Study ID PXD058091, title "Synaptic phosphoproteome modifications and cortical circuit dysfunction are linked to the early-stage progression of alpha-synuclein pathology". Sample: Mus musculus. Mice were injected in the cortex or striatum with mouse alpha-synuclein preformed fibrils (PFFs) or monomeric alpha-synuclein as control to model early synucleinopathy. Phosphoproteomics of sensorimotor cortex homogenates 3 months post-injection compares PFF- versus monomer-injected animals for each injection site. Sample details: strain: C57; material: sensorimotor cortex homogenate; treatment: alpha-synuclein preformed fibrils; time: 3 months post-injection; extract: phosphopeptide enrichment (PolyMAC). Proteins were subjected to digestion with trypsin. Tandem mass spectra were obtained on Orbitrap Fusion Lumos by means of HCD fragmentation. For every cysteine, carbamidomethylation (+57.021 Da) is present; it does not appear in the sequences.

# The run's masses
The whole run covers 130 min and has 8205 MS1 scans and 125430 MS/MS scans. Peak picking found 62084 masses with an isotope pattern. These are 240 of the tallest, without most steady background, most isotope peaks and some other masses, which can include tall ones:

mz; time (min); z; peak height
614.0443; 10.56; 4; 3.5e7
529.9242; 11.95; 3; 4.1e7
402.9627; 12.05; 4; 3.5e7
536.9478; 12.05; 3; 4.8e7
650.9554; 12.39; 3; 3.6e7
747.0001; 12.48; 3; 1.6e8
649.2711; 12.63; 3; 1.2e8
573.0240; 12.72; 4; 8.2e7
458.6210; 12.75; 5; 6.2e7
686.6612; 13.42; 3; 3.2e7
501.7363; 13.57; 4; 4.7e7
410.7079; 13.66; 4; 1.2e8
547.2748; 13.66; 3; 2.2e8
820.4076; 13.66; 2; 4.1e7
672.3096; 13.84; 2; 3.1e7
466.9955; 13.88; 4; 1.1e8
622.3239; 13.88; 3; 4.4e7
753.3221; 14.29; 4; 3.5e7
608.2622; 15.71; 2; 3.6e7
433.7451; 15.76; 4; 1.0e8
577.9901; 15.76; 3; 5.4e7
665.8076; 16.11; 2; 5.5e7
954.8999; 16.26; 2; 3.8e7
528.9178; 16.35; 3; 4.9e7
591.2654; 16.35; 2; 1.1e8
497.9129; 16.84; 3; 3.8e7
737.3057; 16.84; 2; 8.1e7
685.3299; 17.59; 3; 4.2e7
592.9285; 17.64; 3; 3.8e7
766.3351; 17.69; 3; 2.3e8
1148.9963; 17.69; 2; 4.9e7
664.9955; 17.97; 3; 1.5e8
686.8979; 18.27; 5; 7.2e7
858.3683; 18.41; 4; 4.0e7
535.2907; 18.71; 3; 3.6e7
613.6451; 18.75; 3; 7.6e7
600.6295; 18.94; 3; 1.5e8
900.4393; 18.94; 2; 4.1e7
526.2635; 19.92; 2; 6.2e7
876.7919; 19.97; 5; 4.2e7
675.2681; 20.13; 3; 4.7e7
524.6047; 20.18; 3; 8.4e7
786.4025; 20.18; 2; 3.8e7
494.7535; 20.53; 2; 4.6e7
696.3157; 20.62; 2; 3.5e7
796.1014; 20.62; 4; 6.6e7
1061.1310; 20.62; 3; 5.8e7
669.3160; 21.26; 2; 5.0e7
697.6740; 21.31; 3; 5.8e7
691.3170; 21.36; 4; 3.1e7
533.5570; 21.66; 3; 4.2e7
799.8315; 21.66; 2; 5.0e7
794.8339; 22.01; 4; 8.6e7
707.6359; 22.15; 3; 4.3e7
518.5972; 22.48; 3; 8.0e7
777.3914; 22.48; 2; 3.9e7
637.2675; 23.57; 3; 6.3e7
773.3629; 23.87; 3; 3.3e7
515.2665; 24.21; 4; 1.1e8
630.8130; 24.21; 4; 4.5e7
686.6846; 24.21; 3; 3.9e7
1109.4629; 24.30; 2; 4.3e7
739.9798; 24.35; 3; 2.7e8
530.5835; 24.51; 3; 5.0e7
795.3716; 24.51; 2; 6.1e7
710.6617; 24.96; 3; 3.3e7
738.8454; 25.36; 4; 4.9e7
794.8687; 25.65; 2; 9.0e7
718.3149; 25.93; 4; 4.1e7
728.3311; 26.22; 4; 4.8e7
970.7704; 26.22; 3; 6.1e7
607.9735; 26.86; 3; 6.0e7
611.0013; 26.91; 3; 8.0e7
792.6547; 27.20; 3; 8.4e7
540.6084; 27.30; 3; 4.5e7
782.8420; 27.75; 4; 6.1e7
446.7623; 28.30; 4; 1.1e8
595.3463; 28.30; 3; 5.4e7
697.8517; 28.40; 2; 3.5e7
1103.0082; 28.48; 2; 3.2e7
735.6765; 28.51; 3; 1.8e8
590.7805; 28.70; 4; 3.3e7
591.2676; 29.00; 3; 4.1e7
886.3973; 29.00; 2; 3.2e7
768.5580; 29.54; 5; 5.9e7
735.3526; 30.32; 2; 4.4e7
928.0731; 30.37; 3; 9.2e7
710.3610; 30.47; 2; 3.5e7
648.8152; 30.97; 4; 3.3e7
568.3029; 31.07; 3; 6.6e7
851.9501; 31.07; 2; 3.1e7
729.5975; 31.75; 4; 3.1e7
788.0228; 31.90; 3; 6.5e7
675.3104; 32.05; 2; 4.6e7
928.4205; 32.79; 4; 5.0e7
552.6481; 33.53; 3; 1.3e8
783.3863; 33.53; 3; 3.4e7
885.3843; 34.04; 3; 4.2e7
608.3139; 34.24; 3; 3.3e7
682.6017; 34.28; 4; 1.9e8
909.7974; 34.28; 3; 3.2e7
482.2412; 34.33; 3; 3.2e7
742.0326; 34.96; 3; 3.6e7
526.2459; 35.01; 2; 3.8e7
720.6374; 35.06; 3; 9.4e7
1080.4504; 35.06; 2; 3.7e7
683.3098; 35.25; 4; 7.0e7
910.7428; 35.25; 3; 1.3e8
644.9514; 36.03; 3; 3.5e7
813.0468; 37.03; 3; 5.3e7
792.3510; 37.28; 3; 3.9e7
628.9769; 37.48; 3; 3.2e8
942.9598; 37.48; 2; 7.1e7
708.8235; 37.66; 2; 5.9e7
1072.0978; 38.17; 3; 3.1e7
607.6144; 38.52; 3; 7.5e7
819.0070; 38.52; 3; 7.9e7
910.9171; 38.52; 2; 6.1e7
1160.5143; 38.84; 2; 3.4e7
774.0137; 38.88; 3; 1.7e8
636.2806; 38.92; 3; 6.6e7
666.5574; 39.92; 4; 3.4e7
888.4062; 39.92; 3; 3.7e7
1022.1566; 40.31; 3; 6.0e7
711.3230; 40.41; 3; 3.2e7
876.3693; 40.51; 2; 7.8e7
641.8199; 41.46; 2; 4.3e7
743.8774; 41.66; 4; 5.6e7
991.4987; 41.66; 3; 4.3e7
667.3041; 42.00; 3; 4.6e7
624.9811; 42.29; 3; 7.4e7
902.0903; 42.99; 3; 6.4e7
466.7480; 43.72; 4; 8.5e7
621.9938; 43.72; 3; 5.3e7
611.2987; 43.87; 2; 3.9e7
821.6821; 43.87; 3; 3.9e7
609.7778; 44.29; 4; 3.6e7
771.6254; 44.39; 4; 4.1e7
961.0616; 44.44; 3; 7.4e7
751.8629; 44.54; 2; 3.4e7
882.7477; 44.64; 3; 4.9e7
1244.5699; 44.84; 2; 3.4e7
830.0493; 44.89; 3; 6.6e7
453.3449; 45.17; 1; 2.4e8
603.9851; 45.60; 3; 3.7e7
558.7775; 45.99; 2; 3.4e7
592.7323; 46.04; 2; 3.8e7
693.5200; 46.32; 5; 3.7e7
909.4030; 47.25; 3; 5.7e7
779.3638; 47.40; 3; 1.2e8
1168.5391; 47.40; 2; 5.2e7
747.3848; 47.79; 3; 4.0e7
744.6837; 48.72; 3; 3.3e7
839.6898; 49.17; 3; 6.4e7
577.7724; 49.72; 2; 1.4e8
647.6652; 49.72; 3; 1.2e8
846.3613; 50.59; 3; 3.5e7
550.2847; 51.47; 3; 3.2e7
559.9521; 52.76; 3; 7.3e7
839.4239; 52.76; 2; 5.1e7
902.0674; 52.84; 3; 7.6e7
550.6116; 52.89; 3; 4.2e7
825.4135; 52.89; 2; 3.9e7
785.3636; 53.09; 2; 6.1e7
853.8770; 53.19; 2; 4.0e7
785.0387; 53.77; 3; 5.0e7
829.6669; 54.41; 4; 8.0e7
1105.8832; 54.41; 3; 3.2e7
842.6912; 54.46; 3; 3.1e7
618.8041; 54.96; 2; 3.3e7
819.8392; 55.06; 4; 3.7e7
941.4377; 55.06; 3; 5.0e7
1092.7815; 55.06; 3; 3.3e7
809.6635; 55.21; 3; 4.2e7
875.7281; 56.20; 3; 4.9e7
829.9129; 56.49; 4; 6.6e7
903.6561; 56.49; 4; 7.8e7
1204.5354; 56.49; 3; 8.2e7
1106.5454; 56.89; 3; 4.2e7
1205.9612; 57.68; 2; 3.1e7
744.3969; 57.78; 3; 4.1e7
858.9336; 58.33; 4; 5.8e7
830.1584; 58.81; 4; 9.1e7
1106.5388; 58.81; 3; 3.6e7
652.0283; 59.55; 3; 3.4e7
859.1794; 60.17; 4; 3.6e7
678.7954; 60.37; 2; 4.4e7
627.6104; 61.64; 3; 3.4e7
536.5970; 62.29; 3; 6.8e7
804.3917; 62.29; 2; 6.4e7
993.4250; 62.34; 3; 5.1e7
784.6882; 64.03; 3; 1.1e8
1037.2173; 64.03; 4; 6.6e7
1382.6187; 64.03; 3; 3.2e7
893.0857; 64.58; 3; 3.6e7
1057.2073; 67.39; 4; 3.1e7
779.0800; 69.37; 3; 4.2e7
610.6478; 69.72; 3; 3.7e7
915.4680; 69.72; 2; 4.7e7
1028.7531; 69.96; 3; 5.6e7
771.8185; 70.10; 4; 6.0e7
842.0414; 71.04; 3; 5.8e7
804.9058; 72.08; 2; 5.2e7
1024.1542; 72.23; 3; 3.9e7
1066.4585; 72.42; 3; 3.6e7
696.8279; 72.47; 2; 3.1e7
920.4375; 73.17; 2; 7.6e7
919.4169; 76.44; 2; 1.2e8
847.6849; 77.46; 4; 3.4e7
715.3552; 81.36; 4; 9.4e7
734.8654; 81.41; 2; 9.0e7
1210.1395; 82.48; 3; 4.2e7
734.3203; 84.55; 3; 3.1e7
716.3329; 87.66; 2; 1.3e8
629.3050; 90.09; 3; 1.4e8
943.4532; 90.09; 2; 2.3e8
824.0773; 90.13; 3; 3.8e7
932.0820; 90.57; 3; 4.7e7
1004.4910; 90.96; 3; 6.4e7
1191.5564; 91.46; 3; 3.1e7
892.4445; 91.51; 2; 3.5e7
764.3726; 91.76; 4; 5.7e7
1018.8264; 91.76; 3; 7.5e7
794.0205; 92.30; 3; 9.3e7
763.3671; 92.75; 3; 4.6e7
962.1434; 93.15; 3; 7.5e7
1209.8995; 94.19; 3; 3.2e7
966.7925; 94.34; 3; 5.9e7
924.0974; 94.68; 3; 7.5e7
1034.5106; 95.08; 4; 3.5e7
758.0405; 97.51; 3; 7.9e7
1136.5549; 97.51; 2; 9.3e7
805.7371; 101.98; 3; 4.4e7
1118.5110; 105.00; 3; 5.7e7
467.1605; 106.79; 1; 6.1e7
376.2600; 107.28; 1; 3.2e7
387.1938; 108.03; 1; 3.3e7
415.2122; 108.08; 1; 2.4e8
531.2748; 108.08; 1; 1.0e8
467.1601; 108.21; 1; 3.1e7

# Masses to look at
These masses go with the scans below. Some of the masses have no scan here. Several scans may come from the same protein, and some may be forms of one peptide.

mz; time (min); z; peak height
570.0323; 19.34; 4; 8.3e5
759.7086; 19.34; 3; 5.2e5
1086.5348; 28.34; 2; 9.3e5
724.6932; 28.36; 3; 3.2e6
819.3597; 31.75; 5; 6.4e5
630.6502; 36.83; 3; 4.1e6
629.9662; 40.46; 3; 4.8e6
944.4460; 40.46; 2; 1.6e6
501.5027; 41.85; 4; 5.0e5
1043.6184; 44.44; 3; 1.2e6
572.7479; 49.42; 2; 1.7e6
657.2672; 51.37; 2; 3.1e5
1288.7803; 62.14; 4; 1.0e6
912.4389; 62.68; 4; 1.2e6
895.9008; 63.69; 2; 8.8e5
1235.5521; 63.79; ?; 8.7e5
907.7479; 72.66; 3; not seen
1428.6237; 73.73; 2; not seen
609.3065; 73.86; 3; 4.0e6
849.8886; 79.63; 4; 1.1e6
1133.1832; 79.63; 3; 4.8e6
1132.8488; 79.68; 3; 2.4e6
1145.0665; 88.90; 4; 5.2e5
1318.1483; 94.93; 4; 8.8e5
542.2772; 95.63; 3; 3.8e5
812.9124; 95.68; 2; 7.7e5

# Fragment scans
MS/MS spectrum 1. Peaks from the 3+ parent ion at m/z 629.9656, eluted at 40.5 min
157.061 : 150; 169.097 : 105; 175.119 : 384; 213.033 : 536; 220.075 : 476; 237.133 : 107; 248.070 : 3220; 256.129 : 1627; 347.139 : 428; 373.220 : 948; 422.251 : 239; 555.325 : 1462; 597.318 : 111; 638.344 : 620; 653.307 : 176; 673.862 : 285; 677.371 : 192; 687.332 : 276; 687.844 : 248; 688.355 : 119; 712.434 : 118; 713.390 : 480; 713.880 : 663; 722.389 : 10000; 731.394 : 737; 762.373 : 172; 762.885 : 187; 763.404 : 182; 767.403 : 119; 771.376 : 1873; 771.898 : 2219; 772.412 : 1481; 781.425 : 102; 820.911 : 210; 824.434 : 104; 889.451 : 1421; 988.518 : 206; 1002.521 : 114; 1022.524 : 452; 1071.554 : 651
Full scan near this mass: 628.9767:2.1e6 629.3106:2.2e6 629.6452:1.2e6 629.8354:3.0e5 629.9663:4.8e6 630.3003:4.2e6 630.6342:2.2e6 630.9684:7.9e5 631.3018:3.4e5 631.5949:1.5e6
Peptide candidates:
#1 SCVPAPRPSAPDLS[Phospho]PTR [98%]
Source protein: Isoform 2 of Sorbin and SH3 domain-containing protein 2 (Sorbs2, Q3UTJ2-2) (or a close relative)
Matched peaks: y1 175.119; y3 373.220; y5 653.307; y12^2+ 687.332; y14^2+ 771.376; y15^2+ 820.911; b2 248.070; b3 347.139; y5-H3PO4 555.325; y7-H3PO4 767.403; y10-H3PO4 1022.524; y12-H3PO4^2+ 638.344; y13-H3PO4^2+ 673.862; y14-H3PO4^2+ 722.389; y14-H2O^2+ 762.373; a2 220.075; internal-PA 169.097; internal-PSA 256.129; internal-PAPR 422.251

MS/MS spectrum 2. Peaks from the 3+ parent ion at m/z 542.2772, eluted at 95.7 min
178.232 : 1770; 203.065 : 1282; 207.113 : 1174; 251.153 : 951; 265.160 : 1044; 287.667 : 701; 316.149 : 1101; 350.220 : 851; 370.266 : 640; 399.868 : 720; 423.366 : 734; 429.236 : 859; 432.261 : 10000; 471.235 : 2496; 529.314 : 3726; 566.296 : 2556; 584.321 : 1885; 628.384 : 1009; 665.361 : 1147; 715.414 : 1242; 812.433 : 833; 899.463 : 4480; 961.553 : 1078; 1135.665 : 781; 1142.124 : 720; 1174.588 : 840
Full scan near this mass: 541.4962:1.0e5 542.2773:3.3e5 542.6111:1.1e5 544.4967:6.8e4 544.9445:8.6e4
Peptide candidates:
#1 KGVFPVSFVHILS[Phospho]D [99%]
Source protein: Arf-GAP with SH3 domain, ANK repeat and PH domain-containing protein 1 (Asap1, Q9QWY8)
Matched peaks: b4 432.261; b5 529.314; b5^2+ 265.160; b6 628.384; b7 715.414; b9 961.553; y2-H3PO4 203.065; y3-H3PO4 316.149; y4-H3PO4 429.236; y5-H3PO4 566.296; y6-H3PO4 665.361; y7-H3PO4 812.433; y8-H3PO4 899.463; internal-HI 251.153; internal-VHI 350.220; internal-SFVH 471.235

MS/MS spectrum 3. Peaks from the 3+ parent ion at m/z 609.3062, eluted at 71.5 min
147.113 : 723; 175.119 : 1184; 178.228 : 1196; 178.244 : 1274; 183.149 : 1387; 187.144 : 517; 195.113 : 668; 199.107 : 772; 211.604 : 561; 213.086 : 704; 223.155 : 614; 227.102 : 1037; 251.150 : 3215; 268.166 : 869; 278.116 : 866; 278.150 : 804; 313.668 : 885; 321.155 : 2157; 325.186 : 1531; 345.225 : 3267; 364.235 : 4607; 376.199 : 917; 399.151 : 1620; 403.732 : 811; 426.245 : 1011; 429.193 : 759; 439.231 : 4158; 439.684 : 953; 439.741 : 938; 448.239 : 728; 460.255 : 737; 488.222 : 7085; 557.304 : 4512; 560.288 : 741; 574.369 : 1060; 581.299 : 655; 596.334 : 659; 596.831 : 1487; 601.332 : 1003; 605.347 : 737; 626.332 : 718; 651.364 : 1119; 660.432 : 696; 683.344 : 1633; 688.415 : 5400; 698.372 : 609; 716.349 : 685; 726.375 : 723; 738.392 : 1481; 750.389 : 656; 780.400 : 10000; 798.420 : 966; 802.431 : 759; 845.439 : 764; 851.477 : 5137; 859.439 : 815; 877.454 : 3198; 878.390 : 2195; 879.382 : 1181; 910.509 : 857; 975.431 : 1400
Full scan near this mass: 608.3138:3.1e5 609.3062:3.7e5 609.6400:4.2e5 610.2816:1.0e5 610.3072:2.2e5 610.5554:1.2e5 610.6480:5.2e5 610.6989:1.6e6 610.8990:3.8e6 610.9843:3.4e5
Peptide candidates:
#1 IHLPLNYPPGS[Phospho]PDLGR [99%]
Source protein: Protocadherin 1 (Pcdh1, F7BJK1)
Matched peaks: y1 175.119; y3 345.225; y4 460.255; y5 557.304; y9 975.431; y9^2+ 488.222; b2 251.150; b3 364.235; b5 574.369; b6 688.415; b7 851.477; b7^2+ 426.245; y6-H3PO4 626.332; y6-H3PO4^2+ 313.668; y7-H3PO4 683.344; y8-H3PO4 780.400; y9-H3PO4 877.454; y9-H3PO4^2+ 439.231; a2 223.155; internal-PP 195.113; internal-PD 213.086; internal-NY 278.116; internal-PLN 325.186

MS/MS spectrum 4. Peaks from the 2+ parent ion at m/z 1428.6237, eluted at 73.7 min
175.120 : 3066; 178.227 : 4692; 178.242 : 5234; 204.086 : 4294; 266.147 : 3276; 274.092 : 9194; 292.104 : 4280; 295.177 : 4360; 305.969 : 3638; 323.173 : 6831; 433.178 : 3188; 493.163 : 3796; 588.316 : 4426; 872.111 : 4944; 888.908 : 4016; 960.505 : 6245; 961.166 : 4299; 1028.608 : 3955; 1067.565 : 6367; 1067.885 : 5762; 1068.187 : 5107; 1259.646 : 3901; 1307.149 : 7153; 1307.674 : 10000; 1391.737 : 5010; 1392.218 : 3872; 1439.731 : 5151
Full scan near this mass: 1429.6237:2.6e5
Peptide candidates: none found

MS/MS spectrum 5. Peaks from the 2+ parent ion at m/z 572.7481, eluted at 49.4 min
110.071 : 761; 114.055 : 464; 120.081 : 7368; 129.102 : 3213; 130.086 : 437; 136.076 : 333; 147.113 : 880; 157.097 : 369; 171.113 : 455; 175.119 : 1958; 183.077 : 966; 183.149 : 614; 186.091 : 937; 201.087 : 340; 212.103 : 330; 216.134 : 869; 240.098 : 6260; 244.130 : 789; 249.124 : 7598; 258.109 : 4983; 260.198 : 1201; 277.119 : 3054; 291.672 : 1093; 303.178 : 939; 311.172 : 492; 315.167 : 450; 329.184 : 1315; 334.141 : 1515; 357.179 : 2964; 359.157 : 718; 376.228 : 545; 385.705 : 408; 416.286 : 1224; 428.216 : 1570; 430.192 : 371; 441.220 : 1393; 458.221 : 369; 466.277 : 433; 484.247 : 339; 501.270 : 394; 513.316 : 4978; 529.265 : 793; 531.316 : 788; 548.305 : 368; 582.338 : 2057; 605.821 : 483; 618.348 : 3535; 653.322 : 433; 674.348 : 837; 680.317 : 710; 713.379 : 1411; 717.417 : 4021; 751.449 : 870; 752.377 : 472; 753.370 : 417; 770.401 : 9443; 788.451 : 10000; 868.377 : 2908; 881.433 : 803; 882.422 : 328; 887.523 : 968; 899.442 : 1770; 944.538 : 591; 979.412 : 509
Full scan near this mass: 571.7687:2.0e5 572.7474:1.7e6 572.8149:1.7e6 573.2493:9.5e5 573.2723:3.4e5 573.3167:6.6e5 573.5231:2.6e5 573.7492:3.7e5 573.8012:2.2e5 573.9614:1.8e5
Peptide candidates:
#1 FEGMS[Phospho]PLQR [99%]
Source protein: BolA-like protein 1 (Bola1, Q9D8S9)
Matched peaks: y1 175.119; y2 303.178; y4 513.316; y5 680.317; y7 868.377; b2 277.119; b3 334.141; y5-H3PO4 582.338; y5-H3PO4^2+ 291.672; y6-H3PO4 713.379; y7-H3PO4 770.401; y7-H3PO4^2+ 385.705; y8-H3PO4 899.442; y8-H2O 979.412; a2 249.124; imm F 120.081

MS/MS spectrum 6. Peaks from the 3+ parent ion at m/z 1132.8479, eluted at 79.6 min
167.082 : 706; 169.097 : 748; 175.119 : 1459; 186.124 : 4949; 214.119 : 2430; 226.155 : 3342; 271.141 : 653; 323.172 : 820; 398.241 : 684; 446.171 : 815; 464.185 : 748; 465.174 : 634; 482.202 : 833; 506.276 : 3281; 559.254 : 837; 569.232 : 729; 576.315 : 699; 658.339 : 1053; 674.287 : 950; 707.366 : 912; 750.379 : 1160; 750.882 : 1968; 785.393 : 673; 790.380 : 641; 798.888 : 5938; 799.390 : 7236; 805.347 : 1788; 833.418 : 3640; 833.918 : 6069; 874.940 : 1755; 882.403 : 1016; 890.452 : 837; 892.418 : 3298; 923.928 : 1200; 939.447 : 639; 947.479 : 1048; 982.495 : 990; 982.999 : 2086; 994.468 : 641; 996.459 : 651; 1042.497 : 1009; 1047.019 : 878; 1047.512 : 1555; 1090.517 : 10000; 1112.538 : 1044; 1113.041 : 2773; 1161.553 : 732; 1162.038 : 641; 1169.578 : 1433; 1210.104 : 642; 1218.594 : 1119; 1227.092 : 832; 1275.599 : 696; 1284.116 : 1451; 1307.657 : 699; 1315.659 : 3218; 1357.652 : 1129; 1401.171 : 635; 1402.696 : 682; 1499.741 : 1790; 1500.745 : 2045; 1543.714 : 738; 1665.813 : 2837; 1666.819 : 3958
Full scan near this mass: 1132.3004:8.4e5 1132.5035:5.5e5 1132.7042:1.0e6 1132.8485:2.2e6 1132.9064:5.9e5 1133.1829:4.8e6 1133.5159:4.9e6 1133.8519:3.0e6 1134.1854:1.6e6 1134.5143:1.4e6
Peptide candidates:
#1 NVGNNSFNDIMEANLPS[Phospho]PSPKPTPSSDMTVR [99%]
Source protein: Arf-GAP with SH3 domain, ANK repeat and PH domain-containing protein 1 (Asap1, Q9QWY8)
Matched peaks: y1 175.119; y4 506.276; y8 892.418; y10 1090.517; y12 1315.659; y12^2+ 658.339; y13 1402.696; y14 1499.741; y14^2+ 750.379; y16^2+ 882.403; y23^2+ 1275.599; b2 214.119; b3 271.141; y16-H3PO4 1665.813; y16-H3PO4^2+ 833.418; y19-H3PO4^2+ 982.495; y20-H3PO4^2+ 1047.019; y21-H3PO4^2+ 1112.538; b5-NH3 482.202; b6-NH3 569.232; a2 186.124; internal-PK 226.155; internal-MEAN 446.171; internal-PS[Phospho]PSPK 674.287; y14^2+ 13C 750.882; y16-H3PO4^2+ 13C 833.918; y19-H3PO4^2+ 13C 982.999; y20-H3PO4^2+ 13C 1047.512; y14 13C 1500.745; y16-H3PO4 13C 1666.819

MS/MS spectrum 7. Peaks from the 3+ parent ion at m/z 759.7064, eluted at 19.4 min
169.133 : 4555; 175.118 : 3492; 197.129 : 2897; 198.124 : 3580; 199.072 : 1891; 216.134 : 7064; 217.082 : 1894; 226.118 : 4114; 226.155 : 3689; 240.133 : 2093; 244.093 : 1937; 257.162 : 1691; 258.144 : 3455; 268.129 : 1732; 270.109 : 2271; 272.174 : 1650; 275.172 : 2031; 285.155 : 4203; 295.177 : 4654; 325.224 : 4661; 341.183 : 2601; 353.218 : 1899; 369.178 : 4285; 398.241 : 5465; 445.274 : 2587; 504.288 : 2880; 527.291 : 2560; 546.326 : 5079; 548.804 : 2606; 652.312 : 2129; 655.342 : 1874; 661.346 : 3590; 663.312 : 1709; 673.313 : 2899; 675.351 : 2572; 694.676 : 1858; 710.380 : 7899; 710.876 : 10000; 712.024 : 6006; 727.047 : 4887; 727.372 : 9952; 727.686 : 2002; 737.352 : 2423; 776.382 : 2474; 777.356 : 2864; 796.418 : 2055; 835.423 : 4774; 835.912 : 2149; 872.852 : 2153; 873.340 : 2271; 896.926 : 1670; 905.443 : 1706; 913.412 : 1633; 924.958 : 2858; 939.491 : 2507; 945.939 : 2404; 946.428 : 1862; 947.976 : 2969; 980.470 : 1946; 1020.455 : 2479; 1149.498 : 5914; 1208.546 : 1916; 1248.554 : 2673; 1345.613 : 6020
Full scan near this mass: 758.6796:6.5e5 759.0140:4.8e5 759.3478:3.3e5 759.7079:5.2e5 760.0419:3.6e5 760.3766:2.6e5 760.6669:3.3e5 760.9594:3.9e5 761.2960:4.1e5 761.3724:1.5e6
Peptide candidates:
#1 SKS[Phospho]PKPVKPVEDEDDTGLQK [90%]
#2 S[Phospho]KSPKPVKPVEDEDDTGLQK [10%]
Localization is not certain.
Source protein: Protocadherin 1 (Pcdh1, F7BJK1)
Matched peaks (best match): y2 275.172; y4 445.274; y5 546.326; y6 661.346; y7 776.382; y9 1020.455; y10 1149.498; y11 1248.554; y12 1345.613; y12^2+ 673.313; y13^2+ 737.352; y15^2+ 835.423; y17^2+ 947.976; b2 216.134; y2-H2O 257.162; y2-NH3 258.144; y17-NH3^2+ 939.491; b2-H2O 198.124; b3-H3PO4 285.155; precursor-H3PO4^3+ 727.047; internal-KPV 325.224

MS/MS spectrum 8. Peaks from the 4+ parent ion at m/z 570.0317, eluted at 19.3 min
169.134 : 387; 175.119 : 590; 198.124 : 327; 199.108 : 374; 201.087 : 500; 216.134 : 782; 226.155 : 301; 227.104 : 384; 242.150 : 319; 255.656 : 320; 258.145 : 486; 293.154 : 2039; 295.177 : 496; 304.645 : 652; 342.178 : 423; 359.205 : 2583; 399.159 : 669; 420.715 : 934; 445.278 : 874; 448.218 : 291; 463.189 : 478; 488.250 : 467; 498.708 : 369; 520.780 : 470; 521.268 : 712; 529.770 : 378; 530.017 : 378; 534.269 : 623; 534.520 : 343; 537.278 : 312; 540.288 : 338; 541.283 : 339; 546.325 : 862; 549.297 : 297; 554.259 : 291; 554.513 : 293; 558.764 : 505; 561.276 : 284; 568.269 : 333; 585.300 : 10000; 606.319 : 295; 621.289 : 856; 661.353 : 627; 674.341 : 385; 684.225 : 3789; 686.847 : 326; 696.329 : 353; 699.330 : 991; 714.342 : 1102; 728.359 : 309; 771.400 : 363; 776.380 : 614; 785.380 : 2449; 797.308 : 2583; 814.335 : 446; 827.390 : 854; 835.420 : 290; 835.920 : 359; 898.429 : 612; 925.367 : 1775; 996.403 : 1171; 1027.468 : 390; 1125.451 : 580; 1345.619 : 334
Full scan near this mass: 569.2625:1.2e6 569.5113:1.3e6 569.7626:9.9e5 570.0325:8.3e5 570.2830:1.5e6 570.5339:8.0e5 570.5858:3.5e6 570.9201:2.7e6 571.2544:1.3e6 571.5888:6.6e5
The same neutral mass as scan 7, at another charge and at about the same time. Recurring here: scan 7's b2, y4, y5, y6, y7, y12 and y15^2+.
Peptide candidates:
#1 SKS[Phospho]PKPVKPVEDEDDTGLQK [85%]
Source protein: Protocadherin 1 (Pcdh1, F7BJK1)
Matched peaks: y4 445.278; y5 546.325; y6 661.353; y7 776.380; y12 1345.619; y15^2+ 835.420; b2 216.134; b5^2+ 304.645; b12^2+ 686.847; y2-NH3 258.145; y13-H2O^2+ 728.359; b2-H2O 198.124; b2-NH3 199.108; b5-H3PO4^2+ 255.656; y15^2+ 13C 835.920

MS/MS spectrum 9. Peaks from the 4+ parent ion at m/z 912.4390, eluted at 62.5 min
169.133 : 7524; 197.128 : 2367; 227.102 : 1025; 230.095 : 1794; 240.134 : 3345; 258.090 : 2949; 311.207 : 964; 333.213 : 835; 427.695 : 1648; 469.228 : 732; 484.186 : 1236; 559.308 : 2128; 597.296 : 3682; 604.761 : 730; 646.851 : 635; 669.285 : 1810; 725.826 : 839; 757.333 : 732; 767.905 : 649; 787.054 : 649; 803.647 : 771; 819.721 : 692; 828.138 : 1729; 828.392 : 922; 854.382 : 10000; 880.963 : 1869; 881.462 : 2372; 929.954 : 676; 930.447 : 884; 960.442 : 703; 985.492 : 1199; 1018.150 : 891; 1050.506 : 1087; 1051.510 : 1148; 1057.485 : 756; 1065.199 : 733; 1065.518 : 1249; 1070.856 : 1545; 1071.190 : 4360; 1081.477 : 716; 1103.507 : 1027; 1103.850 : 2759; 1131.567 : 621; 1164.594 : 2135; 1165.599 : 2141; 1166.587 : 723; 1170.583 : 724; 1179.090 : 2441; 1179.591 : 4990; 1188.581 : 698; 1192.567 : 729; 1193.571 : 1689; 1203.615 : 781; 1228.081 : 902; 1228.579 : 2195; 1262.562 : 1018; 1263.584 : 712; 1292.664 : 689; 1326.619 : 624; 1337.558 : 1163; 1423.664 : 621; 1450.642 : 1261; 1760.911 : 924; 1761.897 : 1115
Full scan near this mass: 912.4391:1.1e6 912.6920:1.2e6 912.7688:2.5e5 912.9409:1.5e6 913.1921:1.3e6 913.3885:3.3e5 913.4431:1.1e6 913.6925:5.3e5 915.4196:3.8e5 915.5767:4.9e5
Peptide candidates:
#1 AAPVPCPERVDPPCELPELEKPERGPS[Phospho]PESVK [90%]
Source protein: Chromosome alignment-maintaining phosphoprotein 1 (Champ1, Q8K327)
Matched peaks: y3 333.213; y5 559.308; y11 1262.562; y16^2+ 929.954; y21^2+ 1228.081; y28^3+ 1103.507; b3 240.134; b11 1192.567; y11-H3PO4 1164.594; y12-H3PO4^2+ 646.851; y14-H3PO4^2+ 767.905; y16-H3PO4 1760.911; y16-H3PO4^2+ 880.963; y21-H3PO4^2+ 1179.090; y23-NH3^2+ 1326.619; y16-H3PO4^2+ 13C 881.462; y16^2+ 13C 930.447; y28^3+ 13C 1103.850; y11-H3PO4 13C 1165.599; y21-H3PO4^2+ 13C 1179.591; y21^2+ 13C 1228.579

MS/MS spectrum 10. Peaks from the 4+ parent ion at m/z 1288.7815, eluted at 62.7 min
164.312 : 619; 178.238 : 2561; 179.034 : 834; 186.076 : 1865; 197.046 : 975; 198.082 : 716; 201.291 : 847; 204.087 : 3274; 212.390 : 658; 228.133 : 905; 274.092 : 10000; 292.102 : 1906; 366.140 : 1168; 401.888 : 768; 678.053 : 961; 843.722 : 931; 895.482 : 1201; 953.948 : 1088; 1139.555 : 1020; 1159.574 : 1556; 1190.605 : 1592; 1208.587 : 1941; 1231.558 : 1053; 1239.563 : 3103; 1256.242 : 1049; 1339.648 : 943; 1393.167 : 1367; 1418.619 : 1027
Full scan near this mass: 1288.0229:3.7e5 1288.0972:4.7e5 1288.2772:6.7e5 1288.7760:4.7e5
Peptide candidates: no reliable match

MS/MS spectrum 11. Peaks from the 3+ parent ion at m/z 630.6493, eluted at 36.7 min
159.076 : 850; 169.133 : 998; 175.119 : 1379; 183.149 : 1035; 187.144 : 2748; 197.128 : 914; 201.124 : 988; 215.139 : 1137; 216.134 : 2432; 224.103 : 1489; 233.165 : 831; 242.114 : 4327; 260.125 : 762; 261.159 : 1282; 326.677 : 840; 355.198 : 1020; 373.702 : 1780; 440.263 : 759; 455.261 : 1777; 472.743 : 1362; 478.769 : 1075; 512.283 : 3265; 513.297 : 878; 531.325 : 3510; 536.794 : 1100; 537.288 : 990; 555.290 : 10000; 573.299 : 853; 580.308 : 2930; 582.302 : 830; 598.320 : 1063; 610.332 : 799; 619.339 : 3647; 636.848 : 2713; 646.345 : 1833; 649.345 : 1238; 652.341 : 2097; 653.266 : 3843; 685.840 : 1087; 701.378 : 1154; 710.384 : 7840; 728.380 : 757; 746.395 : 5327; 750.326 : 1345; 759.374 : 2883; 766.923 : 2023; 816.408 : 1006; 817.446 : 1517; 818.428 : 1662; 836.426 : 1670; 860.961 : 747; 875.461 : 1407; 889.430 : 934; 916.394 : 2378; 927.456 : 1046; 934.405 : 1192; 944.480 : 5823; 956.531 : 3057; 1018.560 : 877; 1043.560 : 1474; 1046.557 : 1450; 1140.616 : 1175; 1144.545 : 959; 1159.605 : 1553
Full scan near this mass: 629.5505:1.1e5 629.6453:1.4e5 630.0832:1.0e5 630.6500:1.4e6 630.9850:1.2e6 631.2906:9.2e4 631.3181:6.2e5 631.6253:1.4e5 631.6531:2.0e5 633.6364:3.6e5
Peptide candidates:
#1 RTLS[Phospho]DPPSPLPHGPPNK [65%]
#2 RT[Phospho]LSDPPSPLPHGPPNK [35%]
Localization is not certain.
Source protein: Arf-GAP with SH3 domain, ANK repeat and PH domain-containing protein 1 (Asap1, Q9QWY8)
Matched peaks (best match): y2 261.159; y4 455.261; y5 512.283; y6 649.345; y7 746.395; y7^2+ 373.702; y9 956.531; y9^2+ 478.769; y10 1043.560; y11 1140.616; y12^2+ 619.339; b5 653.266; b6 750.326; b8 934.405; b10 1144.545; y12-H2O^2+ 610.332; y16-H3PO4^2+ 818.428; b4-H3PO4 440.263; b5-H3PO4 555.290; b6-H3PO4 652.341; b6-H3PO4^2+ 326.677; b8-H3PO4 836.426; b8-H2O 916.394; b10-H3PO4 1046.557; internal-TL-CO 187.144; internal-TL-H2O 197.128; internal-TL 215.139

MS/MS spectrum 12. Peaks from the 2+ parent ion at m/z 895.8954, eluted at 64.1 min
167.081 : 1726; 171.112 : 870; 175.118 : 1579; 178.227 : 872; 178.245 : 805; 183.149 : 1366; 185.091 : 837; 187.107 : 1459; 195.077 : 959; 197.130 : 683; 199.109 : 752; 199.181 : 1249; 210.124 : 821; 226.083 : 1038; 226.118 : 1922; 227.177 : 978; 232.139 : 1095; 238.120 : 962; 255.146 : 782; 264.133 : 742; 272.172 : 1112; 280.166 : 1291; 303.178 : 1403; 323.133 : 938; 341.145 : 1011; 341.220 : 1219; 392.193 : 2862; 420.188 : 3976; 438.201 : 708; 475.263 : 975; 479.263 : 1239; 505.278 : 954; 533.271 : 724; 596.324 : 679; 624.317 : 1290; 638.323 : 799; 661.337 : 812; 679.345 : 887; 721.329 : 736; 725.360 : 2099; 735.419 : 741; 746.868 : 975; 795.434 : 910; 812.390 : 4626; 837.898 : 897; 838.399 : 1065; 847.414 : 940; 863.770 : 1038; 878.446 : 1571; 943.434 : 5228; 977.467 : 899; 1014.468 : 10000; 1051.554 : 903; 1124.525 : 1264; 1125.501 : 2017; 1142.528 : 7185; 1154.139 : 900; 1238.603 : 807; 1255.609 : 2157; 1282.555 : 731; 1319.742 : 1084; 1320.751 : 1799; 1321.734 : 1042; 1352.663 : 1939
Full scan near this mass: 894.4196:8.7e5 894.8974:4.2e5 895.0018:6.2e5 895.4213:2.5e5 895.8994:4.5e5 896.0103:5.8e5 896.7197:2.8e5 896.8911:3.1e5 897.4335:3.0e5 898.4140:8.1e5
Peptide candidates:
#1 EAAS[Phospho]PLQAMSSYTAAGR [99%]
Source protein: Neurolysin, mitochondrial (Nln, Q91YP2)
Matched peaks: y1 175.118; y2 232.139; y3 303.178; y5 475.263; y6 638.323; y7 725.360; y8 812.390; y9 943.434; y10 1014.468; y11 1142.528; y12 1255.609; y13 1352.663; y11-H2O 1124.525; y11-NH3 1125.501; y15-H3PO4^2+ 746.868; b4-H3PO4 341.145; b5-H3PO4 438.201; b7-H3PO4 679.345

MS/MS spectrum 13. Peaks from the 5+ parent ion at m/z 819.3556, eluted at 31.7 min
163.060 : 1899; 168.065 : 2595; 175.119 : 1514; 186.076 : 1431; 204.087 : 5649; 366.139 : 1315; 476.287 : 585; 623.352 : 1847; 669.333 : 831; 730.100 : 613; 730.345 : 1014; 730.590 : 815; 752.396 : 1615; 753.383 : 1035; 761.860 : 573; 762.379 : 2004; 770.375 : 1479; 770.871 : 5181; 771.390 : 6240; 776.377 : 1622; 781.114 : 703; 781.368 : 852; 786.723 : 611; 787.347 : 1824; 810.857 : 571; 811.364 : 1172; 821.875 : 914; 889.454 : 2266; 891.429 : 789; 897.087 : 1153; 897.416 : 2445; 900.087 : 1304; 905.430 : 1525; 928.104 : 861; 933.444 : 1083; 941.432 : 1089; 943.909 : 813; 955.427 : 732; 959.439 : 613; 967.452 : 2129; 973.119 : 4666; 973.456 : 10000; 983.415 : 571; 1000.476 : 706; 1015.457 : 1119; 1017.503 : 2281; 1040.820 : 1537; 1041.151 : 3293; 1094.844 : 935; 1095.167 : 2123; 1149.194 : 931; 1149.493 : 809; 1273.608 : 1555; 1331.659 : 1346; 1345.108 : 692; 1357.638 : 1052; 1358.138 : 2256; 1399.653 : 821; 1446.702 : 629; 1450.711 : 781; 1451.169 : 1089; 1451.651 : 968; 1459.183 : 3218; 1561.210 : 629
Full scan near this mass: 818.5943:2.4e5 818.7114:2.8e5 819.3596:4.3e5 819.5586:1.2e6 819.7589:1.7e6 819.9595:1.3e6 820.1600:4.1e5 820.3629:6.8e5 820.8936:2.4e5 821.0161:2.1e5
Peptide candidates:
#1 LDCRHEN[Glycan:HexNAc2Hex6]NTKDNSIQHEFSLTR [90%]
Source protein: Thy-1 membrane glycoprotein (Thy1, P01831)
Matched peaks: y1 175.119; y4 476.287; y5 623.352; y6 752.396; y7 889.454; y8 1017.503; y11 1331.659; y12 1446.702; b6 811.364; y8-NH3 1000.476; oxonium HexNAc-2H2O 168.065; oxonium HexNAc-H2O 186.076; oxonium HexNAc 204.087; oxonium HexHexNAc 366.139; Y1^4+ 730.100; Y0^3+ 905.430; Y1^3+ 973.119; Y2^3+ 1040.820; Y3^3+ 1094.844; Y0^2+ 1357.638; Y1^2+ 1459.183; Y1^4+ 13C 730.345; Y1^4+ 13C2 730.590; Y1^3+ 13C 973.456; Y2^3+ 13C 1041.151; Y0^2+ 13C 1358.138

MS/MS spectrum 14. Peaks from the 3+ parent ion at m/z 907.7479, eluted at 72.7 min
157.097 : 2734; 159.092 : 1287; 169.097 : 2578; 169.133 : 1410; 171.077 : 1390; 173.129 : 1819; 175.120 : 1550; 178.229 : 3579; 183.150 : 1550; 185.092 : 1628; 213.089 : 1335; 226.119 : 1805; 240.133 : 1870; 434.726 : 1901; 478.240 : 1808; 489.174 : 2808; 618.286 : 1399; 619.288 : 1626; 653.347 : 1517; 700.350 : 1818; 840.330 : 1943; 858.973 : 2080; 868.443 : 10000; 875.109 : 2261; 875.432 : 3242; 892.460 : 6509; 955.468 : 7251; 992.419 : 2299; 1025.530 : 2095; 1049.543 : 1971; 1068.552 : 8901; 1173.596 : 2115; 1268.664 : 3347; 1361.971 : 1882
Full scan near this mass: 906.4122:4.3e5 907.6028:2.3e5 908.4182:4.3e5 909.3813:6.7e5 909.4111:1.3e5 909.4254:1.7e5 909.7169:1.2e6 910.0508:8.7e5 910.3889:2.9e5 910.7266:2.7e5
Peptide candidates:
#1 SPCGSPGQS[Phospho]PPTGYSILSPAHFSGPR [70%]
#2 SPCGS[Phospho]PGQSPPTGYSILSPAHFSGPR [20%]
Localization is not certain.
Source protein: Hdc homolog, cell cycle regulator (Heca, Q3V1N5)
Matched peaks (best match): y1 175.120; y6 700.350; y8 868.443; y8^2+ 434.726; y9 955.468; y9^2+ 478.240; y10 1068.552; y12 1268.664; y17^2+ 892.460; b2 185.092; b5 489.174; b9-H3PO4 840.330; a2 157.097; internal-PA 169.097

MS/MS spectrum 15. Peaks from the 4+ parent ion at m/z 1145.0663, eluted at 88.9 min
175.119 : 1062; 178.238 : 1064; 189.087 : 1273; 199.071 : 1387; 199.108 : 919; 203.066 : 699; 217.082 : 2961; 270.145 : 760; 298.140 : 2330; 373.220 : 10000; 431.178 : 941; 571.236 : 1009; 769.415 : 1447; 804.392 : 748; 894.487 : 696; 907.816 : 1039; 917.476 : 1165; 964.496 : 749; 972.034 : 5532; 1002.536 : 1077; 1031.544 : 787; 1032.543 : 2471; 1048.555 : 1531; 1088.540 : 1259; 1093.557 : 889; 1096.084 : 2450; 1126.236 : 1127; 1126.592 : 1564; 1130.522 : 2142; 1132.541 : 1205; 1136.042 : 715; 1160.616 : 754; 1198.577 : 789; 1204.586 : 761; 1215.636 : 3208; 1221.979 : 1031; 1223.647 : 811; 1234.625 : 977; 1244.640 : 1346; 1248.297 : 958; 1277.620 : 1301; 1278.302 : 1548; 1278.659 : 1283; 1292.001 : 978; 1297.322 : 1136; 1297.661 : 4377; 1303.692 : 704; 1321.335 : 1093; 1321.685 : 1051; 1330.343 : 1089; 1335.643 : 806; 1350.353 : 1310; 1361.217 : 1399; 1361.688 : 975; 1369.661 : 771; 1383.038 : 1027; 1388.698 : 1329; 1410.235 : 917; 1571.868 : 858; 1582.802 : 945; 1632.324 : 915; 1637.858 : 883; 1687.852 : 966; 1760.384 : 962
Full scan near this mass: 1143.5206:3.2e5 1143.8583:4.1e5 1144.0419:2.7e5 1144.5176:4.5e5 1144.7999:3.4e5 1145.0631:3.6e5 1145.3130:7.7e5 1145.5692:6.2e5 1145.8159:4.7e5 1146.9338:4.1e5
Peptide candidates: unassigned

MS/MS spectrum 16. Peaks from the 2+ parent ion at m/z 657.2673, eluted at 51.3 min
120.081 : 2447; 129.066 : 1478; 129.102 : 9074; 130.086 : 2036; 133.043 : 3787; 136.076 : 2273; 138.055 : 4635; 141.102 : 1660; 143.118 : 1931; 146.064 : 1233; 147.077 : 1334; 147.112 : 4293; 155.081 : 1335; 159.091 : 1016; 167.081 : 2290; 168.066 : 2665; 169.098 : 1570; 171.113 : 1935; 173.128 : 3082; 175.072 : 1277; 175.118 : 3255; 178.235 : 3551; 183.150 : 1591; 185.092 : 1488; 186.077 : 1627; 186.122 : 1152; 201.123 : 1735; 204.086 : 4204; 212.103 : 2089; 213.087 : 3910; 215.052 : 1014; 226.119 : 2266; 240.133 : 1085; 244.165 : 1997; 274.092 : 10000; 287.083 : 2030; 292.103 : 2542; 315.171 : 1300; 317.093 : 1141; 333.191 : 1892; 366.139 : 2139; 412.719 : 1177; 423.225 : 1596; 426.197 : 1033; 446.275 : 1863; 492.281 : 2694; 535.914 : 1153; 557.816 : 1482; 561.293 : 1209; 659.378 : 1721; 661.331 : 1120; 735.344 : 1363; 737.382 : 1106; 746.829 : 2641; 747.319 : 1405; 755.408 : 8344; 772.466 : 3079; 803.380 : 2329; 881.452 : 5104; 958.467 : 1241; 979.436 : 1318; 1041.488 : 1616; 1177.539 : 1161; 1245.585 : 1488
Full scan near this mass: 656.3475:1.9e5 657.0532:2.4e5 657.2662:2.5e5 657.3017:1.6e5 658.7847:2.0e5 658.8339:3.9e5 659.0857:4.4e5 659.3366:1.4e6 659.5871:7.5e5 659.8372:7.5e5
Peptide candidates:
#1 SSCGS[Phospho]PPDLWK [99%]
Source protein: Chromosome alignment-maintaining phosphoprotein 1 (Champ1, Q8K327)
Matched peaks: y1 147.112; y2 333.191; y3 446.275; y6 755.408; y8 979.436; b2 175.072; y1-H2O 129.102; y1-NH3 130.086; y7-H3PO4^2+ 412.719; y8-H3PO4 881.452; y9-H3PO4 1041.488; b3-H2O 317.093; a2 147.077; internal-PPDL 423.225; imm C(cam) 133.043; imm W 159.091

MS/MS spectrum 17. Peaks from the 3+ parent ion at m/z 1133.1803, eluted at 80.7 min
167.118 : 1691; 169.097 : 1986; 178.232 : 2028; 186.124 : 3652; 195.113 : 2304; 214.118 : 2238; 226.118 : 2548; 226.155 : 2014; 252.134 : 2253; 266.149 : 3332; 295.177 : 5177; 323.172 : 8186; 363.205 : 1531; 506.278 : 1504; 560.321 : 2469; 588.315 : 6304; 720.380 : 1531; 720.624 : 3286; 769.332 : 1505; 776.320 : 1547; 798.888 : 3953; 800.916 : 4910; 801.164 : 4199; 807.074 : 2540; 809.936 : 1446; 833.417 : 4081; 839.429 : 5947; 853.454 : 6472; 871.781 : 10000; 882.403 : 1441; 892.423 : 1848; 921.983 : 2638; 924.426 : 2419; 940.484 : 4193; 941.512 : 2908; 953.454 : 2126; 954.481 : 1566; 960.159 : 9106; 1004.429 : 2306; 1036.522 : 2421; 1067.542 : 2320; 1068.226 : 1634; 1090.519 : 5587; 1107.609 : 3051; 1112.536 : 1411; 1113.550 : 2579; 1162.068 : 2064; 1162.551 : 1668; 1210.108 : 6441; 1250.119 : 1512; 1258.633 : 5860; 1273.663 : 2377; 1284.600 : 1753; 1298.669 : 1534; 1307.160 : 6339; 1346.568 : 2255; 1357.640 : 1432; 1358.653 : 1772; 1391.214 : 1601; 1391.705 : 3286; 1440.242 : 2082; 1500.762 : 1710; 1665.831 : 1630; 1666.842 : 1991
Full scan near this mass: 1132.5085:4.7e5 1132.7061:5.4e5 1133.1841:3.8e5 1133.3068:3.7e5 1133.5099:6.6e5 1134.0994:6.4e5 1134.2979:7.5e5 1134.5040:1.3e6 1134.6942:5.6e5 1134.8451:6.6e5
Peptide candidates:
#1 NVGNNSFNDIMEANLPSPS[Phospho]PKPTPSSDMTVR with an M+1 precursor [20%]
#2 NVGNNSFN[Deamidated]DIMEANLPSPS[Phospho]PKPTPSSDMTVR [15%]
#3 NVGNNSFNDIMEANLPS[Phospho]PSPKPTPSSDMTVR with an M+1 precursor [10%]
#4 NVGNN[Deamidated]SFNDIMEANLPSPS[Phospho]PKPTPSSDMTVR [5%]
Source protein: Arf-GAP with SH3 domain, ANK repeat and PH domain-containing protein 1 (Asap1, Q9QWY8), if the peptide is right
Matched peaks (best match): y4 506.278; y8 892.423; y10 1090.519; y16^2+ 882.403; b2 214.118; y16-H3PO4 1665.831; y16-H3PO4^2+ 833.417; y21-H3PO4^2+ 1112.536; a2 186.124; y16-H3PO4 13C 1666.842

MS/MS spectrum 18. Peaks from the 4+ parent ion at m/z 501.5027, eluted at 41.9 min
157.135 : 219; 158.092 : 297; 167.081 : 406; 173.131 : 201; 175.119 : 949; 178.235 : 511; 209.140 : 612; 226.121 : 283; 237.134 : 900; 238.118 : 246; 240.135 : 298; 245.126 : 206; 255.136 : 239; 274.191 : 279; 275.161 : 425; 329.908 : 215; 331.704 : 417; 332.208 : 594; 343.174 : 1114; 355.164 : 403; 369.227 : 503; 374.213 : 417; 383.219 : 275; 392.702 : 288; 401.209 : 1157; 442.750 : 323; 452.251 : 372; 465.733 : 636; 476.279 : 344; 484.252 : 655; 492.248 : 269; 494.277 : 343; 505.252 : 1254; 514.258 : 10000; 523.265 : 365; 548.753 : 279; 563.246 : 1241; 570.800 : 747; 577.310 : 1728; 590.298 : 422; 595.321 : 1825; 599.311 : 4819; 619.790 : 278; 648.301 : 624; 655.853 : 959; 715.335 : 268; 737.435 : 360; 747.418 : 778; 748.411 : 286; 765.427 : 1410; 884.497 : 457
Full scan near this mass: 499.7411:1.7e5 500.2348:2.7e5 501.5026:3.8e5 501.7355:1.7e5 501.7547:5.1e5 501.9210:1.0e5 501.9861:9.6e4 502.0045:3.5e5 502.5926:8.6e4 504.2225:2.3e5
Peptide candidates:
#1 HVLSGTLGIPEHT[Phospho]YRSR [55%]
#2 HVLSGTLGIPEHTYRS[Phospho]R [45%]
Localization is not certain.
Source protein: Thy-1 membrane glycoprotein (Thy1, P01831)
Matched peaks (best match): y1 175.119; y8^2+ 563.246; y9^2+ 619.790; y10^2+ 648.301; b2 237.134; b5 494.277; b6 595.321; b8 765.427; b8^2+ 383.219; y1-NH3 158.092; y2-NH3 245.126; y6-H3PO4^2+ 401.209; y7-H3PO4^2+ 465.733; y8-H3PO4^2+ 514.258; y9-H3PO4^2+ 570.800; y10-H3PO4^2+ 599.311; y11-H3PO4^2+ 655.853; b3-H2O 332.208; b6-H2O 577.310; b8-H2O 747.418; b8-H2O^2+ 374.213; a2 209.140; a8 737.435

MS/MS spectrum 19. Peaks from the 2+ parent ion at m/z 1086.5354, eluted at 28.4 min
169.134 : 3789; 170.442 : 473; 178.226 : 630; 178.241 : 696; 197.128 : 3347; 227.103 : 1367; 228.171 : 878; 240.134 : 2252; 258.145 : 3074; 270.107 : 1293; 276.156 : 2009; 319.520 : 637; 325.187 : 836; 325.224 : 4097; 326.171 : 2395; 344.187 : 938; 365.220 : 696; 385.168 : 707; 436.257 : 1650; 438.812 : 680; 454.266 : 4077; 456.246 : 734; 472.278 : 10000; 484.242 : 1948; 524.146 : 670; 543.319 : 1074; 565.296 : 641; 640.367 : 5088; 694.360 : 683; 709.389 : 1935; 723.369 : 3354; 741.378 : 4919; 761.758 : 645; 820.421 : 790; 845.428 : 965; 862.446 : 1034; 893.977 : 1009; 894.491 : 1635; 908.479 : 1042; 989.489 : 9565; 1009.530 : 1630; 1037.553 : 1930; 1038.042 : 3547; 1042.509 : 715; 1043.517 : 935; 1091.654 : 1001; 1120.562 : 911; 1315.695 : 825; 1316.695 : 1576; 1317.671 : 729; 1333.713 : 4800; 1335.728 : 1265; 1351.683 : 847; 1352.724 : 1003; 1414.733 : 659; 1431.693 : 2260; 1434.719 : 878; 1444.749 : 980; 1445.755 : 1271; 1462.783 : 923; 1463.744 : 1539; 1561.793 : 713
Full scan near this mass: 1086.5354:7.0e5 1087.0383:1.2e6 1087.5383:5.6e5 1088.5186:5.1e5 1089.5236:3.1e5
Peptide candidates:
#1 ASEPVKEPVQTAQS[Phospho]PAPVEK [98%]
Source protein: SR-related and CTD-associated factor 8 (Scaf8, Q6DID3)
Matched peaks: y2 276.156; y4 472.278; y5 543.319; y6 640.367; y13 1431.693; b4 385.168; b5 484.242; b7 741.378; y2-H2O 258.145; y4-H2O 454.266; y7-H3PO4 709.389; y9-H3PO4 908.479; y10-H3PO4 1009.530; y13-H3PO4 1333.713; y19-NH3^2+ 1042.509; b3-H2O 270.107; b7-H2O 723.369; b8-H2O 820.421; b14-H3PO4 1434.719; a5 456.246; precursor-H3PO4^2+ 1037.553; internal-PV-CO 169.134; internal-PV 197.128; internal-EP 227.103; internal-VK 228.171; internal-PVQ 325.187; internal-PVK 325.224; internal-EPV 326.171; internal-PAPV 365.220

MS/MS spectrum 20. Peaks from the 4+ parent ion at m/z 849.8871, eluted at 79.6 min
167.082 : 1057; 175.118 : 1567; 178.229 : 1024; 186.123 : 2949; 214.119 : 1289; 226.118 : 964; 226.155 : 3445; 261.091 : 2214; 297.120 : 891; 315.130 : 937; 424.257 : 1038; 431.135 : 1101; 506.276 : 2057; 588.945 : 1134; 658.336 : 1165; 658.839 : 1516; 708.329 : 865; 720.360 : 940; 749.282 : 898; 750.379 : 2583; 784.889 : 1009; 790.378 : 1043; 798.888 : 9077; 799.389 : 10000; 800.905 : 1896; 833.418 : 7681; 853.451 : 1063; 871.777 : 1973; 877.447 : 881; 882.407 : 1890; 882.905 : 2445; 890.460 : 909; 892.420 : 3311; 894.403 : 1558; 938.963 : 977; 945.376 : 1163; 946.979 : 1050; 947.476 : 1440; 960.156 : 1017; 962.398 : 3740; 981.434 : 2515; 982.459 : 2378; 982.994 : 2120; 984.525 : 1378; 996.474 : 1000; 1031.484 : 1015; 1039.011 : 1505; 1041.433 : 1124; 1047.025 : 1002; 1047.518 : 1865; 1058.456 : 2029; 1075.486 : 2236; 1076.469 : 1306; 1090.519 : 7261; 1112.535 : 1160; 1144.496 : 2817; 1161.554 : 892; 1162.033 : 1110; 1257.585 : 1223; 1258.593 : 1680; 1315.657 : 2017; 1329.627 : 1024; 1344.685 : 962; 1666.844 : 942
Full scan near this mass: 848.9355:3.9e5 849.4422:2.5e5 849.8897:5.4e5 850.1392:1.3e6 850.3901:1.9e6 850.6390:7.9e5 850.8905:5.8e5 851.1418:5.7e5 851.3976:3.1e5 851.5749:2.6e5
The same neutral mass as scan 6, in a different charge state and at about the same time. Shared peaks include that scan's y1, y4, y8, y10, y12, y12^2+, y14^2+ and y16^2+.
Peptide candidates:
#1 NVGNNSFNDIMEANLPS[Phospho]PSPKPTPSSDMTVR [95%]
Source protein: Arf-GAP with SH3 domain, ANK repeat and PH domain-containing protein 1 (Asap1, Q9QWY8)
Matched peaks: y1 175.118; y4 506.276; y6 708.329; y8 892.420; y10 1090.519; y12 1315.657; y12^2+ 658.336; y14^2+ 750.379; y16^2+ 882.407; y19^2+ 1031.484; b2 214.119; b9 962.398; b10 1075.486; y15-H3PO4^2+ 784.889; y16-H3PO4^2+ 833.418; y18-H3PO4^2+ 946.979; y20-H3PO4^2+ 1047.025; y21-H3PO4^2+ 1112.535; b9-NH3 945.376; b10-NH3 1058.456; a2 186.123; internal-EAN-H2O 297.120; internal-EAN 315.130; internal-PKPT 424.257; y12^2+ 13C 658.839; y16^2+ 13C 882.905; y18-H3PO4^2+ 13C 947.476; y20-H3PO4^2+ 13C 1047.518

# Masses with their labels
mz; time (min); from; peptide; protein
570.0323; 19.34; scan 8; SKS[Phospho]PKPVKPVEDEDDTGLQK; Pcdh1
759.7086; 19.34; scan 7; SKS[Phospho]PKPVKPVEDEDDTGLQK (site uncertain); Pcdh1
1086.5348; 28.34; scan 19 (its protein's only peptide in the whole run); ASEPVKEPVQTAQS[Phospho]PAPVEK; Scaf8 (rests on one peptide)
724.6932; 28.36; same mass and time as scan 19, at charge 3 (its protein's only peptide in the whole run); ASEPVKEPVQTAQS[Phospho]PAPVEK; Scaf8 (rests on one peptide)
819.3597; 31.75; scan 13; LDCRHEN[Glycan:HexNAc2Hex6]NTKDNSIQHEFSLTR; Thy1
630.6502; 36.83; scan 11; RTLS[Phospho]DPPSPLPHGPPNK (site uncertain); Asap1
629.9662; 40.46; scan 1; SCVPAPRPSAPDLS[Phospho]PTR; Sorbs2 (or a close relative)
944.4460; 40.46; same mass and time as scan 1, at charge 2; SCVPAPRPSAPDLS[Phospho]PTR; Sorbs2 (or a close relative)
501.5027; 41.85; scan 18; HVLSGTLGIPEHT[Phospho]YRSR (site uncertain); Thy1
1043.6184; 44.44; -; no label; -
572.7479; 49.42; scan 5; FEGMS[Phospho]PLQR; Bola1
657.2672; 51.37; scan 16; SSCGS[Phospho]PPDLWK; Champ1
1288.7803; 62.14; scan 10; no label; -
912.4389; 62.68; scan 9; AAPVPCPERVDPPCELPELEKPERGPS[Phospho]PESVK; Champ1
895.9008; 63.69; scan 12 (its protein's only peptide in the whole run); EAAS[Phospho]PLQAMSSYTAAGR; Nln (rests on one peptide)
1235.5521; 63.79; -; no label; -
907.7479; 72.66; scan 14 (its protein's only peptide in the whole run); SPCGSPGQS[Phospho]PPTGYSILSPAHFSGPR (site uncertain); Heca (rests on one peptide)
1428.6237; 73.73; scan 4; no label; -
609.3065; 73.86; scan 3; IHLPLNYPPGS[Phospho]PDLGR; Pcdh1
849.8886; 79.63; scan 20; NVGNNSFNDIMEANLPS[Phospho]PSPKPTPSSDMTVR; Asap1
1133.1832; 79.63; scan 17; NVGNNSFNDIMEANLPSPS[Phospho]PKPTPSSDMTVR with an M+1 precursor (only a guess); Asap1, if the peptide is right
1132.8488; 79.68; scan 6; NVGNNSFNDIMEANLPS[Phospho]PSPKPTPSSDMTVR; Asap1
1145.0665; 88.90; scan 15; no label; -
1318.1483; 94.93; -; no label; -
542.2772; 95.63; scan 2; KGVFPVSFVHILS[Phospho]D; Asap1
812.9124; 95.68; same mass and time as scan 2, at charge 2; KGVFPVSFVHILS[Phospho]D; Asap1

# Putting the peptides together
- Scans 2, 6, 11 and 20: 3 peptides of Arf-GAP with SH3 domain, ANK repeat and PH domain-containing protein 1 (Asap1, Q9QWY8). These scans cover residues 524-554, 851-867 and 1134-1147 of its 1147 residues. Scan 17 may belong here too.
- Scans 3, 7 and 8: 2 peptides of Protocadherin 1 (Pcdh1, F7BJK1). These scans cover residues 755-774 and 791-806 of its 1077 residues.
- Scans 9 and 16: 2 peptides of Chromosome alignment-maintaining phosphoprotein 1 (Champ1, Q8K327). These scans cover residues 178-209 and 460-470 of its 802 residues.
- Scans 13 and 18: 2 peptides of Thy-1 membrane glycoprotein (Thy1, P01831). These scans cover residues 36-57 and 62-78 of its 162 residues.